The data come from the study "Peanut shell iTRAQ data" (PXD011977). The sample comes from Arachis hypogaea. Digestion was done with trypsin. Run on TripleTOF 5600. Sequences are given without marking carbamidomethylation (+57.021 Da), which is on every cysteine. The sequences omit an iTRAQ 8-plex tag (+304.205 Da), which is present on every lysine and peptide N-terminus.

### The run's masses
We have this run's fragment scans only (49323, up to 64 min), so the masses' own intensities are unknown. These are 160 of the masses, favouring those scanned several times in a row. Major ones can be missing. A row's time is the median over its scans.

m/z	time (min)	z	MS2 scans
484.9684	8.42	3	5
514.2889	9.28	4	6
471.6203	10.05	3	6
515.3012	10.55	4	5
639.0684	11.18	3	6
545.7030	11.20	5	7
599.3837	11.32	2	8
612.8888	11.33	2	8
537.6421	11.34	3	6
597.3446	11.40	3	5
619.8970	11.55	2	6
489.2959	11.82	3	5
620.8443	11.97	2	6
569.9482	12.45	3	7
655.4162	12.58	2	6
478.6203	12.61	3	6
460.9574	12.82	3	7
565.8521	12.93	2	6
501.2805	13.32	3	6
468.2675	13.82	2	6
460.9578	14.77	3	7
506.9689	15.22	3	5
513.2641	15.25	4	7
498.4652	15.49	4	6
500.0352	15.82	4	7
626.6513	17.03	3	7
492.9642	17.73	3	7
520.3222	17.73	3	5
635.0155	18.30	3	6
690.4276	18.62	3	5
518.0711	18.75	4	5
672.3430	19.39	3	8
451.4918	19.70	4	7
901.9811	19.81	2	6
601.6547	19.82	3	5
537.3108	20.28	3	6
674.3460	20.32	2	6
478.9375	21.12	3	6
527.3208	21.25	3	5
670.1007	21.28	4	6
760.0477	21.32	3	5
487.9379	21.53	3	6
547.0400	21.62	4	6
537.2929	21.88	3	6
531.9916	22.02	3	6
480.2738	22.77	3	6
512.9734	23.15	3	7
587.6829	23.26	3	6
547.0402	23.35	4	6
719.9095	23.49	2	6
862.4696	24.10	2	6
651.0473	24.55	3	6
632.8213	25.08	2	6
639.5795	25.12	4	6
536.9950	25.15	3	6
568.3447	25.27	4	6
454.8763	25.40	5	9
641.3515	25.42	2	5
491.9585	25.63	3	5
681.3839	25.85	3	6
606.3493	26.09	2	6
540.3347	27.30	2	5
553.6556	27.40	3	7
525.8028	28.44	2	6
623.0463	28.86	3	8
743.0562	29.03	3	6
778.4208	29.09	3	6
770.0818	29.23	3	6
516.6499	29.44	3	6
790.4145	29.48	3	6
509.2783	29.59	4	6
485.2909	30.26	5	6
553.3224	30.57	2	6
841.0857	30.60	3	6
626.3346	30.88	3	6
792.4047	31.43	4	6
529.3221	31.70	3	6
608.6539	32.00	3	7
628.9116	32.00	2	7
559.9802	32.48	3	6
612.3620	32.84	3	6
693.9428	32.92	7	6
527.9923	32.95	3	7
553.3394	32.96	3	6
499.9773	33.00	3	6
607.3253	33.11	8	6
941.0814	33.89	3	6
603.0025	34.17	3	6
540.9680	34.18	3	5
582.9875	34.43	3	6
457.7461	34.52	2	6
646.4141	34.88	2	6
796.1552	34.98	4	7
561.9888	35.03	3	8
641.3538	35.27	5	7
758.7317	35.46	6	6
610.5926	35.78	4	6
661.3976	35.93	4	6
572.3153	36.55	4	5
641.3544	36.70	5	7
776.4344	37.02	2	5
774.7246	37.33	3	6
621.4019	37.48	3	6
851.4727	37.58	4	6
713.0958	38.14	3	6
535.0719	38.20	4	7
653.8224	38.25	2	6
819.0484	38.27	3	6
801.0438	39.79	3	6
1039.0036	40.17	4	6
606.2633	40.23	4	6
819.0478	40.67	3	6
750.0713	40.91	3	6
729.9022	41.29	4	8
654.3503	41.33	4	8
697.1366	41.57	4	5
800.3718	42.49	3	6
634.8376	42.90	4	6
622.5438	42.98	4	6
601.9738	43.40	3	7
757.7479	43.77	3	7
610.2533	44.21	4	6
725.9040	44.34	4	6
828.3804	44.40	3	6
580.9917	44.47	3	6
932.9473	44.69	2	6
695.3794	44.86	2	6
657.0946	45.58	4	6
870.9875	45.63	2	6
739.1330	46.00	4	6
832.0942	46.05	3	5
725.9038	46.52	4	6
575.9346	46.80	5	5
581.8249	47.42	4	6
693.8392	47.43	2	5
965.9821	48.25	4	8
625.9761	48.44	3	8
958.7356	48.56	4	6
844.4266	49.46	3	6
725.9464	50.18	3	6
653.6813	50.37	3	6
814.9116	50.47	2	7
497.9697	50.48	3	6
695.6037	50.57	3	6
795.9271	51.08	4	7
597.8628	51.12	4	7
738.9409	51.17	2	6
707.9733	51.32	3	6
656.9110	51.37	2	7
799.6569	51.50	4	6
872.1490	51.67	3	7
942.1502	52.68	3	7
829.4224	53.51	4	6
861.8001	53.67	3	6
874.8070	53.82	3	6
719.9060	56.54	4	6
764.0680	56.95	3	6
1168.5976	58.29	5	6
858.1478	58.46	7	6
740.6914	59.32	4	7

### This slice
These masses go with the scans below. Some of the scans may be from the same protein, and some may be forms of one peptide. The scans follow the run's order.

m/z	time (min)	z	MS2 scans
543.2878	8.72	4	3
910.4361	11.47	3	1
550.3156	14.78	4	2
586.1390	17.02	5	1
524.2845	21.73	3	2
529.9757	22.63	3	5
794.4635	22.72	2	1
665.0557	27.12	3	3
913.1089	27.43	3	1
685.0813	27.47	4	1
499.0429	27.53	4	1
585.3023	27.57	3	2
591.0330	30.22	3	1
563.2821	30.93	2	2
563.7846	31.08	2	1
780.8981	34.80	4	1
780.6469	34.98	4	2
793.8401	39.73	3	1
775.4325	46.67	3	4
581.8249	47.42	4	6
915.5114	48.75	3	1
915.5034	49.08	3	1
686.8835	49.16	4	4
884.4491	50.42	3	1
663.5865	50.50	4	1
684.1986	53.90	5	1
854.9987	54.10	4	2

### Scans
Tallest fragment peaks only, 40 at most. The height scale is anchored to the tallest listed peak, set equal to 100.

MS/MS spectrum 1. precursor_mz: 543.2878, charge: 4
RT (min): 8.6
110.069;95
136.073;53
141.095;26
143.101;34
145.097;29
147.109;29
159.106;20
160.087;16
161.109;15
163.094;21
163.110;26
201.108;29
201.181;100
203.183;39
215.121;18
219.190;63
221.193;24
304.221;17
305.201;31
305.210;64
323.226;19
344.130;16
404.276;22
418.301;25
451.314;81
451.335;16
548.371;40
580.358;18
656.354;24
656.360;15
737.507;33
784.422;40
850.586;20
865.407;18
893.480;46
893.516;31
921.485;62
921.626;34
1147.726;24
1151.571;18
Proposed peptides:
1) VHDAGHMVPMDQPK (prob. 99%)
Fragment matches: 110.07 [imm H], 305.21 [cleaved tag], 404.28 [b1], 451.31 [y1], 548.37 [y2], 656.36 [b3], 784.42 [b5], 893.48 [a6], 921.49 [b6], 1151.57 [b8]

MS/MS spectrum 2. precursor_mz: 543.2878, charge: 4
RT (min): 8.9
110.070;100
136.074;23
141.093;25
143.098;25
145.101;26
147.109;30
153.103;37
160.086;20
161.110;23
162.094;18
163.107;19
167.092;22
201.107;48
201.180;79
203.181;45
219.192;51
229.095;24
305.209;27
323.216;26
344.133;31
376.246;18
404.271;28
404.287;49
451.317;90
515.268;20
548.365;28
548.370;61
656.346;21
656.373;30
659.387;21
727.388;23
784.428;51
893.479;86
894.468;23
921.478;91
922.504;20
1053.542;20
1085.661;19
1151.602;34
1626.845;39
The same precursor as scan 1 and at about the same time. Shared peaks include that scan's b3, b5, b6, y1 and y2.
Proposed peptides:
1) VHDAGHMVPMDQPK (prob. 99%)
Fragment matches: 110.07 [imm H], 404.29 [b1], 451.32 [y1], 548.37 [y2], 656.37 [b3], 784.43 [b5], 921.48 [b6], 922.50 [y5], 1151.60 [b8]

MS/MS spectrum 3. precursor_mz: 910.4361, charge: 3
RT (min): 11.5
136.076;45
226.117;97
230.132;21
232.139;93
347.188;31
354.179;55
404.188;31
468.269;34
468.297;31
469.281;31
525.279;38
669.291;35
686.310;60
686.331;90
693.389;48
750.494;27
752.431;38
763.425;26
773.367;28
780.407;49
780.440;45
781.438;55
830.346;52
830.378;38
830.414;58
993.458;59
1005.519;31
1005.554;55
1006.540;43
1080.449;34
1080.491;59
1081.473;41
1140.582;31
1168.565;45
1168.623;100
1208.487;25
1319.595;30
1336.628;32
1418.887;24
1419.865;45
Proposed peptides:
1) YGPASPQYPQQQSYGSPGQGDGR (prob. 99%)
Fragment matches: 136.08 [imm Y], 226.12 [int(GPA)], 232.14 [y2], 354.18 [int(PQQ)], 404.19 [y4], 468.27 [b1], 669.29 [y7-17], 686.33 [y7], 693.39 [b4], 752.43 [a5], 773.37 [y8], 780.41 [b5], 830.38 [y9], 993.46 [y10], 1005.52 [b7], 1080.49 [y11]

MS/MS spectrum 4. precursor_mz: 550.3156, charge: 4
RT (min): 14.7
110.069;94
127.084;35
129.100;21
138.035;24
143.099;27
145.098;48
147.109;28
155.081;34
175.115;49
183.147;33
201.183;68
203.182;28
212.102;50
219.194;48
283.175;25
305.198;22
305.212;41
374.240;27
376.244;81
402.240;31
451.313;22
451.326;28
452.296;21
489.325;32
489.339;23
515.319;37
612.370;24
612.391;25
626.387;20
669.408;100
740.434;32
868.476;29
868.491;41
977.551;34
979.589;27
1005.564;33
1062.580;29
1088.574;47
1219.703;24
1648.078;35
Proposed peptides:
1) ALHNQHTLPGGVGPIQVR (prob. 99%)
Fragment matches: 110.07 [imm H], 212.10 [int(PGG)], 305.21 [cleaved tag], 376.24 [b1], 402.24 [y3], 489.34 [b2], 612.39 [y5], 626.39 [b3], 669.41 [y6], 740.43 [b4], 868.49 [b5], 1005.56 [b6], 1088.57 [b7-18], 1219.70 [b8]

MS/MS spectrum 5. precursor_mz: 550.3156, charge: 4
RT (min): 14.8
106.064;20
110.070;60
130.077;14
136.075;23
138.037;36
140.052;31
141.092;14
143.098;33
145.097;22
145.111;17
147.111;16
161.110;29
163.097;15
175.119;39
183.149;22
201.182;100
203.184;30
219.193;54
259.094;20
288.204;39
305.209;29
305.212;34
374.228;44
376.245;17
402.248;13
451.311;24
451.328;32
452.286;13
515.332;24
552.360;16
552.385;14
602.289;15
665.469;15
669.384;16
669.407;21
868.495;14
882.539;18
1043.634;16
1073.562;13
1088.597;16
Same precursor as scan 4 and at about the same time. Shared peaks include that scan's b1, b5, y3 and y6.
Proposed peptides:
1) ALHNQHTLPGGVGPIQVR (prob. 90%)
Fragment matches: 110.07 [imm H], 175.12 [y1], 305.21 [cleaved tag], 376.25 [b1], 402.25 [y3], 515.33 [y4], 669.41 [y6], 868.50 [b5], 1088.60 [b7-18]

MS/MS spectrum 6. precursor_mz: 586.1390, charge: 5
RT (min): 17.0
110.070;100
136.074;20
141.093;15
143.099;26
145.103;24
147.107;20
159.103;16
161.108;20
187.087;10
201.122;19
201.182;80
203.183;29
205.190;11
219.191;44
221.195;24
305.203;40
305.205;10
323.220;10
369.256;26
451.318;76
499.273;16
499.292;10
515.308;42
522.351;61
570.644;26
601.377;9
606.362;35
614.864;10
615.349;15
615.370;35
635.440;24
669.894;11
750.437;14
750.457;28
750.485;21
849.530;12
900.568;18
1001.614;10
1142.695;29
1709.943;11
Proposed peptides:
1) KYGLLSKEEAEEDAK (prob. 90%)
Fragment matches: 136.07 [imm Y], 369.26 [b1^2], 451.32 [y1], 522.35 [y2], 900.57 [b2]
Likely co-fragmented peptide: KYELSHEVDLAK/4 at m/z 586.84, with 635.44 [y3], 849.53 [y5], 1142.70 [b4], 1709.94 [b9]

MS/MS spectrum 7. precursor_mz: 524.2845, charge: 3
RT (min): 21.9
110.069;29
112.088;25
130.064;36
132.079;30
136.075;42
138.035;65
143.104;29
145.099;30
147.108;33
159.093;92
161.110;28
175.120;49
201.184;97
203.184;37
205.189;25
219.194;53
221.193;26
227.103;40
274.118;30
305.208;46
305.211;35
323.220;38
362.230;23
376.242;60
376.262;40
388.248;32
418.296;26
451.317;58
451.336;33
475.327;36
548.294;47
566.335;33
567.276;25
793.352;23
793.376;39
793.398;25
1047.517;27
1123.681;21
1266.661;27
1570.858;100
Proposed peptides:
1) AVFRPEFMNR (prob. 70%)
Fragment matches: 112.09 [imm R-17], 175.12 [y1], 305.21 [cleaved tag], 475.33 [b2], 567.28 [y4], 793.38 [y6]

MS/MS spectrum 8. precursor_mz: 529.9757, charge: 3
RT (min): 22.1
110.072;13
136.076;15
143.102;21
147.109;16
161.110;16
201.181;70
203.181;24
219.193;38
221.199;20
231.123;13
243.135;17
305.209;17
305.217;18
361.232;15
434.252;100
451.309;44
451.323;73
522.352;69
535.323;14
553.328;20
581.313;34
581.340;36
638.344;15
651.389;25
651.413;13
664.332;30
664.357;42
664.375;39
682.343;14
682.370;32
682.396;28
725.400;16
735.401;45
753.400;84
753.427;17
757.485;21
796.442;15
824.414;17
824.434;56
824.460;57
Proposed peptides:
1) EFTAAIEAK (prob. 99%)
Fragment matches: 305.21 [cleaved tag], 434.25 [b1], 451.32 [y1], 522.35 [y2], 553.33 [a2], 581.31 [b2], 651.39 [y3], 664.36 [b3-18], 682.37 [b3], 735.40 [b4-18], 753.40 [b4], 796.44 [a5], 824.43 [b5]

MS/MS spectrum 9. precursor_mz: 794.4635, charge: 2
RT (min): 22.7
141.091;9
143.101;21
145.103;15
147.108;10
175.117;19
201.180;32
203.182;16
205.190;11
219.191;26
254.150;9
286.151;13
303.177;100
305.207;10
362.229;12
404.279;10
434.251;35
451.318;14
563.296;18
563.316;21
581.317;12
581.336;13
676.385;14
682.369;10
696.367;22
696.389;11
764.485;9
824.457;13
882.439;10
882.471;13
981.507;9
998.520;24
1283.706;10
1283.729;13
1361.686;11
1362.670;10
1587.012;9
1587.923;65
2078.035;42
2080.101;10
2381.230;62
Same neutral mass as scan 8, in a different charge state. The peaks in common include that scan's b1, b2, b3 and y1.
Proposed peptides:
1) EFTAAIEAK (prob. 90%)
Fragment matches: 434.25 [b1], 451.32 [y1], 563.32 [b2-18], 581.32 [b2], 682.37 [b3], 764.49 [y4], 824.46 [b5], 1587.92 [precursor]

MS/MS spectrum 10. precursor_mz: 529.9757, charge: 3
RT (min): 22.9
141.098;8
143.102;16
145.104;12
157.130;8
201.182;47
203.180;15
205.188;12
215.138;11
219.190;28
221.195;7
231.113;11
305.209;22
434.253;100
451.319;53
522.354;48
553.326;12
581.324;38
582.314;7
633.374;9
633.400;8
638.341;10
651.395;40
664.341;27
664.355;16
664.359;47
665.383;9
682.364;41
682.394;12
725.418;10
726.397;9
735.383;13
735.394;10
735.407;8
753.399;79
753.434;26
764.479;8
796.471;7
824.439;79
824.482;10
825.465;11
The same precursor as scan 8. Shared peaks include that scan's b1, b2, b3, b4, b5, y1, y2 and y3.
Proposed peptides:
1) EFTAAIEAK (prob. 99%)
Fragment matches: 305.21 [cleaved tag], 434.25 [b1], 451.32 [y1], 522.35 [y2], 553.33 [a2], 581.32 [b2], 651.40 [y3], 664.36 [b3-18], 682.36 [b3], 735.39 [b4-18], 753.40 [b4], 764.48 [y4], 824.44 [b5]

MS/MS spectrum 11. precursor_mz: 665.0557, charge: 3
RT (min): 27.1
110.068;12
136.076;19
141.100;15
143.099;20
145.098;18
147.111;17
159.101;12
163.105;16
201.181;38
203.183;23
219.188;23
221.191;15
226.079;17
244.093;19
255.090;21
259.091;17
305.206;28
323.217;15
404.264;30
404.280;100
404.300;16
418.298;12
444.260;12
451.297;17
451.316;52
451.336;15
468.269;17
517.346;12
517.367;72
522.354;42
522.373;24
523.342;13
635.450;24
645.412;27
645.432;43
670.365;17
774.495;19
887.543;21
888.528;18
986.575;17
Proposed peptides:
1) VIQQNVENELAK (prob. 99%)
Fragment matches: 404.28 [b1], 451.32 [y1], 517.37 [b2], 522.35 [y2], 635.45 [y3], 645.43 [b3], 887.54 [b5], 986.58 [b6]

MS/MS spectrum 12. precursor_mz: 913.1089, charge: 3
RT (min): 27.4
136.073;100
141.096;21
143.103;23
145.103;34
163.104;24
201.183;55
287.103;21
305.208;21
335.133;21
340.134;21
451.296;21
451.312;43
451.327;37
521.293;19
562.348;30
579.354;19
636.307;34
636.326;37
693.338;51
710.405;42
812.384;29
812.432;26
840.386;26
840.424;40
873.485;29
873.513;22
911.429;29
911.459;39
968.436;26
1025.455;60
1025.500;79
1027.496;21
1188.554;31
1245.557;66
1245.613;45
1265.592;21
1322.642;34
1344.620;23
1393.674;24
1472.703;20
Proposed peptides:
1) SEDGFAGGYGVAGGGDYYMQK (prob. 99%)
Fragment matches: 335.13 [int(GGYG)], 451.31 [y1], 521.29 [b2], 562.35 [y2-17], 636.31 [b3], 693.34 [b4], 710.41 [y3], 873.49 [y4], 911.43 [b6], 1025.50 [b8], 1188.55 [b9], 1245.56 [b10], 1265.59 [y8], 1322.64 [y9], 1344.62 [b11], 1393.67 [y10], 1472.70 [b13]

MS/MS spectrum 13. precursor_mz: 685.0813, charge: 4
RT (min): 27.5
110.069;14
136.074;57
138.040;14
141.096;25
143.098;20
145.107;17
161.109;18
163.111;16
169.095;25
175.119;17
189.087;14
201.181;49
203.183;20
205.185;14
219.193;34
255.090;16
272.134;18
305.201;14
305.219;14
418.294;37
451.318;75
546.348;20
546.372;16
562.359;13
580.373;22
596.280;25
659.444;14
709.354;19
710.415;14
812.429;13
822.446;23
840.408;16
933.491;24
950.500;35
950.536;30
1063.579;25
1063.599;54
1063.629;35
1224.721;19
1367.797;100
Proposed peptides:
1) SEDGFAGGYGVAGGGDYYMQK (prob. 60%)
Fragment matches: 136.07 [imm Y], 451.32 [y1], 562.36 [y2-17], 596.28 [y7-17^2], 710.42 [y3], 840.41 [b5]

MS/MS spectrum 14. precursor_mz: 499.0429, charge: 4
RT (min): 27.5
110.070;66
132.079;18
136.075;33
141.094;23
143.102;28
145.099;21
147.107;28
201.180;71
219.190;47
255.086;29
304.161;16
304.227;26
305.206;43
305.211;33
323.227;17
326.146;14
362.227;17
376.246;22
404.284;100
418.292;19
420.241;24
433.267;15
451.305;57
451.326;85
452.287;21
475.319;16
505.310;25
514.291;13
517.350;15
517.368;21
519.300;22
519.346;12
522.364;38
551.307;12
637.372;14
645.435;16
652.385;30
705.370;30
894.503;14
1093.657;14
Same neutral mass as scan 11, in a different charge state and at about the same time. Recurring here: scan 11's b1, b2, b3, y1 and y2.
Proposed peptides:
1) VIQQNVENELAK (prob. 90%)
Fragment matches: 404.28 [b1], 451.33 [y1], 517.37 [b2], 522.36 [y2], 645.44 [b3]

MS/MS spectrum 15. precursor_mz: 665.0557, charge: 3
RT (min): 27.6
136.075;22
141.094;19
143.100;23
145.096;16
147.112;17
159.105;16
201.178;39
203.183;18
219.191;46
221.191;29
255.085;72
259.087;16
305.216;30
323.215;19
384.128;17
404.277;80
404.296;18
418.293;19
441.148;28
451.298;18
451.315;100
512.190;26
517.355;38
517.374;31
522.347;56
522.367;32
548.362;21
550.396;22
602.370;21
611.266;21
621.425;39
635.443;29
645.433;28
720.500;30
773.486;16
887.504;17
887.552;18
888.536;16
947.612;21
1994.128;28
Same precursor as scan 11 and at about the same time. The peaks in common include that scan's b1, b2, b3, y1, y2 and y3.
Proposed peptides:
1) VIQQNVENELAK (prob. 99%)
Fragment matches: 305.22 [cleaved tag], 404.28 [b1], 451.32 [y1], 517.37 [b2], 522.35 [y2], 635.44 [y3], 645.43 [b3], 773.49 [b4]

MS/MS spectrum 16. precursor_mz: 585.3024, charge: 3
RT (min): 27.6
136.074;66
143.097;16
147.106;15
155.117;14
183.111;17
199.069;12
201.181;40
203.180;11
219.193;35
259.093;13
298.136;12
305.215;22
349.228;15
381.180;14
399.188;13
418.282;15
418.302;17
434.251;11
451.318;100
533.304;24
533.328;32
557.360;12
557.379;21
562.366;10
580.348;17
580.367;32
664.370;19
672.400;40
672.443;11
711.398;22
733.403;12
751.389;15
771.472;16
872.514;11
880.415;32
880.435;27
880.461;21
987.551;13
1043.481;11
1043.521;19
Proposed peptides:
1) IDMSEYMEK (prob. 99%)
Fragment matches: 136.07 [imm Y], 305.22 [cleaved tag], 418.30 [b1], 451.32 [y1], 533.33 [b2], 562.37 [y2-18], 580.37 [y2], 664.37 [b3], 711.40 [y3], 733.40 [b4-18], 751.39 [b4], 880.44 [b5], 1043.52 [b6]

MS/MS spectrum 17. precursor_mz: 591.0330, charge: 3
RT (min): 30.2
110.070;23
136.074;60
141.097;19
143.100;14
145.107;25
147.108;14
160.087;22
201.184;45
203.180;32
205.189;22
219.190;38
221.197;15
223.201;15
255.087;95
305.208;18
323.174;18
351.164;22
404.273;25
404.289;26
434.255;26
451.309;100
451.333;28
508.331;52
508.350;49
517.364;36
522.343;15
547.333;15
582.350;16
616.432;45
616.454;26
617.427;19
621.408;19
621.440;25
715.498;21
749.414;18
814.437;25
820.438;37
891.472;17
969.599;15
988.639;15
Proposed peptides:
1) VLVVGGTGYIGK (prob. 45%)
2) VLVVGGTGYLGK (prob. 45%)
The I/L forms fit the peaks equally well.
Fragment matches, assuming the first: 136.07 [imm Y], 508.33 [y2], 517.36 [b2], 616.43 [b3], 715.50 [b4], 969.60 [b8-18]

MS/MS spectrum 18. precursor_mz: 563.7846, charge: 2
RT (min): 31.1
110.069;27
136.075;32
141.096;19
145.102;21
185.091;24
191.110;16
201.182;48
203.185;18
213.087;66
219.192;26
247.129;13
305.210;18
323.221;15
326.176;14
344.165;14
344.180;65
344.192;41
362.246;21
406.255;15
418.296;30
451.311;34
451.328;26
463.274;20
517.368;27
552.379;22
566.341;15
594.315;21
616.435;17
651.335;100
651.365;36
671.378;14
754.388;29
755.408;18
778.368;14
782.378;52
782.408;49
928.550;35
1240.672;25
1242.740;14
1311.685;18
Proposed peptides:
1) TGMGMPDL selected as M+1 (prob. 99%)
Fragment matches: 247.13 [y2], 305.21 [cleaved tag], 344.18 [y3], 406.26 [b1], 463.27 [b2], 594.32 [b3], 651.34 [b4], 782.38 [b5]

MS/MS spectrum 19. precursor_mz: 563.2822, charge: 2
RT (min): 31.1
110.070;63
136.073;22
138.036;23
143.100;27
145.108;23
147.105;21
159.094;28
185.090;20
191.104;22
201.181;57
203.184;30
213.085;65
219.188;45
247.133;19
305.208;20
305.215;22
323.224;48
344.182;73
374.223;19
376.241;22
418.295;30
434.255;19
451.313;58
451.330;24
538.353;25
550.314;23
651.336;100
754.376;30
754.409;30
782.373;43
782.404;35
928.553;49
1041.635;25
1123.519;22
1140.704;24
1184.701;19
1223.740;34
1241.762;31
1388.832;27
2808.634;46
Proposed peptides:
1) TGMGMPDL (prob. 90%)
Fragment matches: 247.13 [y2], 305.22 [cleaved tag], 344.18 [y3], 651.34 [b4], 782.37 [b5]

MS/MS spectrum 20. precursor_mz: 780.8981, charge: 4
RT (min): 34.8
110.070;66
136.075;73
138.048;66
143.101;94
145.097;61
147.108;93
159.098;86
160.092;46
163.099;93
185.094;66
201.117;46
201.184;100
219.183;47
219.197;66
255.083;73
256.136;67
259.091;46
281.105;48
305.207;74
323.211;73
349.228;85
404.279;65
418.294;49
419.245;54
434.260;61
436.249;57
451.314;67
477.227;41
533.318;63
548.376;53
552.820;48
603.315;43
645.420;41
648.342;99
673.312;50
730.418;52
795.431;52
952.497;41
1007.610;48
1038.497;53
Proposed peptides:
1) EVDFENPPPWDEQQPPPTNFK selected as M+1 (prob. 75%)
Fragment matches: 434.26 [b1], 451.31 [y1], 533.32 [b2], 552.82 [y7^2], 648.34 [b3], 795.43 [b4], 1038.50 [b6]

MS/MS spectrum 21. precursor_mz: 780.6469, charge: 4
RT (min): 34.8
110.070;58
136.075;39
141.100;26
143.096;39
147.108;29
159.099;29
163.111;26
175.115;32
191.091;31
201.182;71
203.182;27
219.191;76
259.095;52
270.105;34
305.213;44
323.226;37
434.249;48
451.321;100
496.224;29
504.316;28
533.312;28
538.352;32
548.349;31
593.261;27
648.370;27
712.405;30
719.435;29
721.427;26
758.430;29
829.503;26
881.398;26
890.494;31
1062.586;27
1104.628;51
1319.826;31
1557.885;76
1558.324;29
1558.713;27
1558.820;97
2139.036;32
Proposed peptides:
1) EVDFENPPPWDEQQPPPTNFK (prob. 60%)
Fragment matches: 305.21 [cleaved tag], 434.25 [b1], 451.32 [y1], 1104.63 [y7]

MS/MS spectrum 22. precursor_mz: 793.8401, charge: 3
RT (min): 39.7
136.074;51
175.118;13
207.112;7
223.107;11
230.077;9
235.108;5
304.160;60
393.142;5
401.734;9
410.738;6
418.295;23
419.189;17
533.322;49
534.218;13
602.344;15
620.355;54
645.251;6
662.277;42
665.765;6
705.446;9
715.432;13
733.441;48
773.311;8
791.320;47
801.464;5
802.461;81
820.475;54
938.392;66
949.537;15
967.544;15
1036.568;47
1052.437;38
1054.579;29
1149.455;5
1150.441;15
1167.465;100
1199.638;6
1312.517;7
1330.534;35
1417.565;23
Proposed peptides: no peptide assigned

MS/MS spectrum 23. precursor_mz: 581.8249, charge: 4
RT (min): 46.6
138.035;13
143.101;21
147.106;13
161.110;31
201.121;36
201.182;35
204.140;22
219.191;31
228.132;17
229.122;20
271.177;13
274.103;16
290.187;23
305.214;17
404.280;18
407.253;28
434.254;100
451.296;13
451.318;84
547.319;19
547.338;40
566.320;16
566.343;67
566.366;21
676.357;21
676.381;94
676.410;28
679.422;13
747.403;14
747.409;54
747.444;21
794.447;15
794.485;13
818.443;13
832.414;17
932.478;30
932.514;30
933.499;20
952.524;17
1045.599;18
Proposed peptides:
1) ELEAAGGLVDLSADLDK (prob. 99%)
Fragment matches: 201.12 [int(LS)], 228.13 [int(GGL)], 274.10 [int(SAD)], 305.21 [cleaved tag], 434.25 [b1], 451.32 [y1], 547.34 [b2], 566.34 [y2], 676.38 [b3], 679.42 [y3], 747.41 [b4], 794.45 [y4], 818.44 [b5], 932.51 [b7], 952.52 [y6], 1045.60 [b8]

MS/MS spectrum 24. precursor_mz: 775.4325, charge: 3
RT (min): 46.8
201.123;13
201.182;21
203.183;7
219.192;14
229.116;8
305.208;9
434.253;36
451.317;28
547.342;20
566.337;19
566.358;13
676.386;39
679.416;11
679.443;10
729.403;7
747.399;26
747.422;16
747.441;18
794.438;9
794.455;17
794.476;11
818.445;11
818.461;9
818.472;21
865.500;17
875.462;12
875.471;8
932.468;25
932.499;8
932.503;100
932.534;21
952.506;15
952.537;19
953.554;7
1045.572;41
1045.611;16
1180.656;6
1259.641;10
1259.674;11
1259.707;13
The same neutral mass as scan 23, at another charge and at about the same time. Shared peaks include that scan's b4, b5, b7, y1, y2, y3, y4 and y6.
Proposed peptides:
1) ELEAAGGLVDLSADLDK (prob. 99%)
Fragment matches: 201.12 [int(LS)], 434.25 [b1], 451.32 [y1], 547.34 [b2], 566.34 [y2], 676.39 [b3], 679.42 [y3], 729.40 [b4-18], 747.42 [b4], 794.46 [y4], 818.46 [b5], 865.50 [y5], 875.47 [b6], 932.50 [b7], 952.54 [y6], 1045.57 [b8], 1180.66 [y8], 1259.67 [b10]

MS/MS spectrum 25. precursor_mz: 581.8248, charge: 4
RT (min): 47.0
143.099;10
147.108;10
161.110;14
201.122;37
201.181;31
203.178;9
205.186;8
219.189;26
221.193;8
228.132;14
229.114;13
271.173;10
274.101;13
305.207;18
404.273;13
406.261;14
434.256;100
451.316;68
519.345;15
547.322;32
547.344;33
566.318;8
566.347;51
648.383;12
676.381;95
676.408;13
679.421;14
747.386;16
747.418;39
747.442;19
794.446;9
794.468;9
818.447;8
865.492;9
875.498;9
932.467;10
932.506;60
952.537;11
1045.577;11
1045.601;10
Same precursor as scan 23 and at about the same time. Shared peaks include that scan's b5, b7, b8, y1, y2, y3, y4 and y6.
Proposed peptides:
1) ELEAAGGLVDLSADLDK (prob. 99%)
Fragment matches: 201.12 [int(LS)], 228.13 [int(GGL)], 274.10 [int(SAD)], 406.26 [a1], 434.26 [b1], 451.32 [y1], 519.35 [a2], 547.34 [b2], 566.35 [y2], 648.38 [a3], 676.38 [b3], 679.42 [y3], 747.42 [b4], 794.45 [y4], 818.45 [b5], 865.49 [y5], 932.51 [b7], 952.54 [y6], 1045.58 [b8]

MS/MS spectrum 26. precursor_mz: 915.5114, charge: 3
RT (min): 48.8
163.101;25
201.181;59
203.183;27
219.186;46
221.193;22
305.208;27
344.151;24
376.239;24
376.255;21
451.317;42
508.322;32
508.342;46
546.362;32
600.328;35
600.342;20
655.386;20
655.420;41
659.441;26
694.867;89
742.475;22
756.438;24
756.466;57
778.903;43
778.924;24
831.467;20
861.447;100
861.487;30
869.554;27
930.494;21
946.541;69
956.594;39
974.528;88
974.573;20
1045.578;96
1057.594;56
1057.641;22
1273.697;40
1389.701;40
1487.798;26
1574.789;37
Proposed peptides:
1) ASHFNIALDDVSITSLTFGK (prob. 99%)
Fragment matches: 376.26 [b1], 451.32 [y1], 508.34 [y2], 600.34 [b3], 655.42 [y3], 694.87 [b10^2], 756.47 [y4], 778.90 [b12-18^2], 861.45 [b5], 869.55 [y5], 956.59 [y6], 974.53 [b6], 1045.58 [b7], 1057.64 [y7], 1273.70 [b9], 1487.80 [b11], 1574.79 [b12]

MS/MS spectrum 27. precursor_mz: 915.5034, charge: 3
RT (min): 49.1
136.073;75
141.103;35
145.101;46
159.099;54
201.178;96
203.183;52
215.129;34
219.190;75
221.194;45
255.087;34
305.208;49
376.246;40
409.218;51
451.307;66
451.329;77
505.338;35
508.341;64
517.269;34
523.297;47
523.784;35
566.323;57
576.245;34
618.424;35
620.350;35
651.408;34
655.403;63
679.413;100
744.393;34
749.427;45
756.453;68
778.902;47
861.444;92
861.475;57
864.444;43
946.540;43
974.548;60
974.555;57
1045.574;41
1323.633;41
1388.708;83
The same precursor as scan 26 and at about the same time. Recurring here: that scan's b1, b5, b6, b7, y2 and y4.
Proposed peptides:
1) ASHFNIALDDVSITSLTFGK (prob. 90%)
Fragment matches: 376.25 [b1], 508.34 [y2], 523.30 [b7^2], 655.40 [y3], 744.39 [b11^2], 756.45 [y4], 778.90 [b12-18^2], 861.44 [b5], 946.54 [a6], 974.55 [b6], 1045.57 [b7], 1388.71 [b10]

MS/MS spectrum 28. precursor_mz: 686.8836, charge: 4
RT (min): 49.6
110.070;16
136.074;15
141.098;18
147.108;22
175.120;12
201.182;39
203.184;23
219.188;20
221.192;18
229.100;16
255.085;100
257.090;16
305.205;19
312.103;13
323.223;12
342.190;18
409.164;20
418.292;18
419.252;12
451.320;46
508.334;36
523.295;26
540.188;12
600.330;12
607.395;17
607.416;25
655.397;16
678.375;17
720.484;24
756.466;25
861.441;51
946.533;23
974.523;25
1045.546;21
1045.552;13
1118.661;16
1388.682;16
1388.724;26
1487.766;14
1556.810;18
The same neutral mass as scan 26, at another charge. Shared peaks include scan 26's b3, b5, b6, b11, y1, y2 and y4.
Proposed peptides:
1) ASHFNIALDDVSITSLTFGK (prob. 99%)
Fragment matches: 110.07 [imm H], 451.32 [y1], 508.33 [y2], 523.30 [b7^2], 600.33 [b3], 655.40 [y3], 756.47 [y4], 861.44 [b5], 946.53 [a6], 974.52 [b6], 1045.55 [b17^2], 1388.72 [b10], 1487.77 [b11], 1556.81 [b12-18]

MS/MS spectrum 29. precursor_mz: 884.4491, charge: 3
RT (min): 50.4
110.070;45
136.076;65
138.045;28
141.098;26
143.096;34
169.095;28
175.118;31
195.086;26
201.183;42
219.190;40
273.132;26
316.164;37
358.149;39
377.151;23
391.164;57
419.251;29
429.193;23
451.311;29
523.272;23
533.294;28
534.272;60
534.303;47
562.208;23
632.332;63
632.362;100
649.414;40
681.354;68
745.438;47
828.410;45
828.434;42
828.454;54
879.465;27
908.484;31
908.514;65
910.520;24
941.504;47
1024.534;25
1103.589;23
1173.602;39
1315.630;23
Proposed peptides:
1) NDFFITGESYAGHYIPAFAAR (prob. 99%)
Fragment matches: 110.07 [imm H], 136.08 [imm Y], 169.10 [int(PA)], 175.12 [y1], 195.09 [int(GH)], 316.16 [int(PAF)], 358.15 [int(GHY)], 419.25 [b1], 523.27 [y9^2], 534.27 [b2], 632.36 [y6], 681.35 [b3], 745.44 [y7], 828.41 [b4], 908.48 [y8], 941.50 [b5], 1024.53 [b6-18], 1173.60 [y11], 1315.63 [b9]

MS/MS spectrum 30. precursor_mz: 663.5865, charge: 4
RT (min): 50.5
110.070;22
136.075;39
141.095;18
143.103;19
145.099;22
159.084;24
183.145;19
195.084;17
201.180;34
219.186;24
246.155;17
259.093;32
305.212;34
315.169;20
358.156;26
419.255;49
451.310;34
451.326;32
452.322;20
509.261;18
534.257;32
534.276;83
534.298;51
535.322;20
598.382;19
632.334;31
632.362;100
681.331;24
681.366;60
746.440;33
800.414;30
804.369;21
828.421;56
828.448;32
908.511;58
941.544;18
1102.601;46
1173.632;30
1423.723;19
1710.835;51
Same neutral mass as scan 29, at another charge and at about the same time. The peaks in common include scan 29's b1, b2, b3, b4 and y6.
Proposed peptides:
1) NDFFITGESYAGHYIPAFAAR (prob. 99%)
Fragment matches: 110.07 [imm H], 136.08 [imm Y], 246.16 [y2], 358.16 [int(GHY)], 419.26 [b1], 534.28 [b2], 632.36 [y6], 681.37 [b3], 828.42 [b4], 908.51 [y8], 1102.60 [y10], 1173.63 [y11], 1423.72 [y13], 1710.84 [y16]

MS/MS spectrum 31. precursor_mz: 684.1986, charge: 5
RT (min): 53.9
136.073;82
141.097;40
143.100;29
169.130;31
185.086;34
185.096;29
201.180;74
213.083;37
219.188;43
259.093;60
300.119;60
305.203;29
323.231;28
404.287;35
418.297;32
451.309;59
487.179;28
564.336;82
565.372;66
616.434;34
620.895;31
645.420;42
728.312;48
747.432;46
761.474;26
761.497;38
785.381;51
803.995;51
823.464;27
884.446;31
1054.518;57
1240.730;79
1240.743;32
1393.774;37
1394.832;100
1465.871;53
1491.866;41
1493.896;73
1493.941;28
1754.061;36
Proposed peptides:
1) KFENLPGVIFVLPDSYIDPVNK (prob. 90%)
Fragment matches: 136.07 [imm Y], 300.12 [int(PDS)], 451.31 [y1], 564.34 [b4^2], 565.37 [y2], 761.47 [y4], 804.00 [b9^2], 823.46 [y12-18^2], 1240.74 [b5], 1394.83 [b7], 1493.90 [b8], 1754.06 [b10]

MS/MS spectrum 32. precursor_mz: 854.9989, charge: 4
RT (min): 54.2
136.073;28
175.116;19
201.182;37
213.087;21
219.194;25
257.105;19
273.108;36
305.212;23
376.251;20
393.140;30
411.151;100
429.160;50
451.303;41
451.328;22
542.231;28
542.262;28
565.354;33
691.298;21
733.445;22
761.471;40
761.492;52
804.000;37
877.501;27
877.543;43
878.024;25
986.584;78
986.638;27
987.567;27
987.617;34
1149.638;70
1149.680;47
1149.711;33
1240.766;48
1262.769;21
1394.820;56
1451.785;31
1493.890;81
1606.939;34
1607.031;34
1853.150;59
The same neutral mass as scan 31, at another charge and at about the same time. The peaks in common include scan 31's b5, b7, b8 and b9^2.
Proposed peptides:
1) KFENLPGVIFVLPDSYIDPVNK (prob. 90%)
Fragment matches: 136.07 [imm Y], 451.33 [y1], 565.35 [y2], 691.30 [int(PDSYID)], 761.49 [y4], 804.00 [b9^2], 877.54 [b10^2], 1240.77 [b5], 1394.82 [b7], 1451.79 [y10], 1493.89 [b8], 1853.15 [b11]

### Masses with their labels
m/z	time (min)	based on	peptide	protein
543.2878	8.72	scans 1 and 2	VHDAGHMVPMDQPK	Carboxypeptidase (A0A445EDI6)
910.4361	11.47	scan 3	YGPASPQYPQQQSYGSPGQGDGR	MORF/ORRM1/DAG-like MORF domain-containing protein (A0A445DK94)
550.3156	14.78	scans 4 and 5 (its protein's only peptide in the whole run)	ALHNQHTLPGGVGPIQVR	Flowering time control protein FCA (A0A445EM28) (rests on one peptide)
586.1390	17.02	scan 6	KYGLLSKEEAEEDAK	WPP domain-containing protein (A0A445EE22)
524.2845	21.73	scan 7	AVFRPEFMNR (uncertain)	Clp R domain-containing protein (A0A445DBG1), if the peptide is right
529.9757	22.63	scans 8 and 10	EFTAAIEAK	Prohibitin (A0A445E2A0)
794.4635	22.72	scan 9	EFTAAIEAK	Prohibitin (A0A445E2A0)
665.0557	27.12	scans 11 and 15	VIQQNVENELAK	Clp R domain-containing protein (A0A445DBG1)
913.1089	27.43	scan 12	SEDGFAGGYGVAGGGDYYMQK	PB1 domain-containing protein (A0A444ZX26)
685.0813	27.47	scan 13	SEDGFAGGYGVAGGGDYYMQK (uncertain)	PB1 domain-containing protein (A0A444ZX26), if the peptide is right
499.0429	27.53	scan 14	VIQQNVENELAK	Clp R domain-containing protein (A0A445DBG1)
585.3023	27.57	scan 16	IDMSEYMEK	Clp R domain-containing protein (A0A445DBG1)
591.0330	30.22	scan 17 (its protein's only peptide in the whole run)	VLVVGGTGYIGK (I or L uncertain)	NmrA-like domain-containing protein (A0A444Z9I8) (rests on one peptide)
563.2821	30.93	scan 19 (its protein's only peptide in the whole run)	TGMGMPDL	50S ribosomal protein (A0A445AF81) (rests on one peptide)
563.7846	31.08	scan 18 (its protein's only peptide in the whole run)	TGMGMPDL selected as M+1	50S ribosomal protein (A0A445AF81) (rests on one peptide)
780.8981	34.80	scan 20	EVDFENPPPWDEQQPPPTNFK selected as M+1 (uncertain)	PB1 domain-containing protein (A0A444ZX26), if the peptide is right
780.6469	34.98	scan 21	EVDFENPPPWDEQQPPPTNFK (uncertain)	PB1 domain-containing protein (A0A444ZX26), if the peptide is right
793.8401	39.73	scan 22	unassigned	-
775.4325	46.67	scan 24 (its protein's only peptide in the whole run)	ELEAAGGLVDLSADLDK	Plastid lipid-associated protein/fibrillin conserved domain-containing protein (A0A445BI89) (rests on one peptide)
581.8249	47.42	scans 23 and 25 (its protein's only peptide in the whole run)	ELEAAGGLVDLSADLDK	Plastid lipid-associated protein/fibrillin conserved domain-containing protein (A0A445BI89) (rests on one peptide)
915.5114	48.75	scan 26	ASHFNIALDDVSITSLTFGK	Prohibitin (A0A445E2A0)
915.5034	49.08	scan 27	ASHFNIALDDVSITSLTFGK	Prohibitin (A0A445E2A0)
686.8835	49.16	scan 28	ASHFNIALDDVSITSLTFGK	Prohibitin (A0A445E2A0)
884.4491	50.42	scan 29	NDFFITGESYAGHYIPAFAAR	Carboxypeptidase (A0A445EDI6)
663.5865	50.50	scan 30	NDFFITGESYAGHYIPAFAAR	Carboxypeptidase (A0A445EDI6)
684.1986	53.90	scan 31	KFENLPGVIFVLPDSYIDPVNK	MORF/ORRM1/DAG-like MORF domain-containing protein (A0A445DK94)
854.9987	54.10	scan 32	KFENLPGVIFVLPDSYIDPVNK	MORF/ORRM1/DAG-like MORF domain-containing protein (A0A445DK94)

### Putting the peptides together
- Scans 1, 2, 29 and 30: 2 peptides of Carboxypeptidase (Ahy_A02g007846, A0A445EDI6). These scans cover residues 219-239 and 468-481 of its 509 residues.
- Scans 3, 31 and 32: 2 peptides of MORF/ORRM1/DAG-like MORF domain-containing protein (Ahy_A04g021409, A0A445DK94). These scans cover residues 156-177 and 345-367 of its 450 residues.
- Scans 8, 9, 10, 26, 27 and 28: 2 peptides of Prohibitin (Ahy_A03g016096, A0A445E2A0). These scans cover residues 166-194 of its 287 residues.
- Scans 11, 14, 15 and 16: 2 peptides of Clp R domain-containing protein (Ahy_A04g017565, A0A445DBG1). These scans cover residues 719-727 and 912-923 of its 980 residues. Scan 7 may belong here too.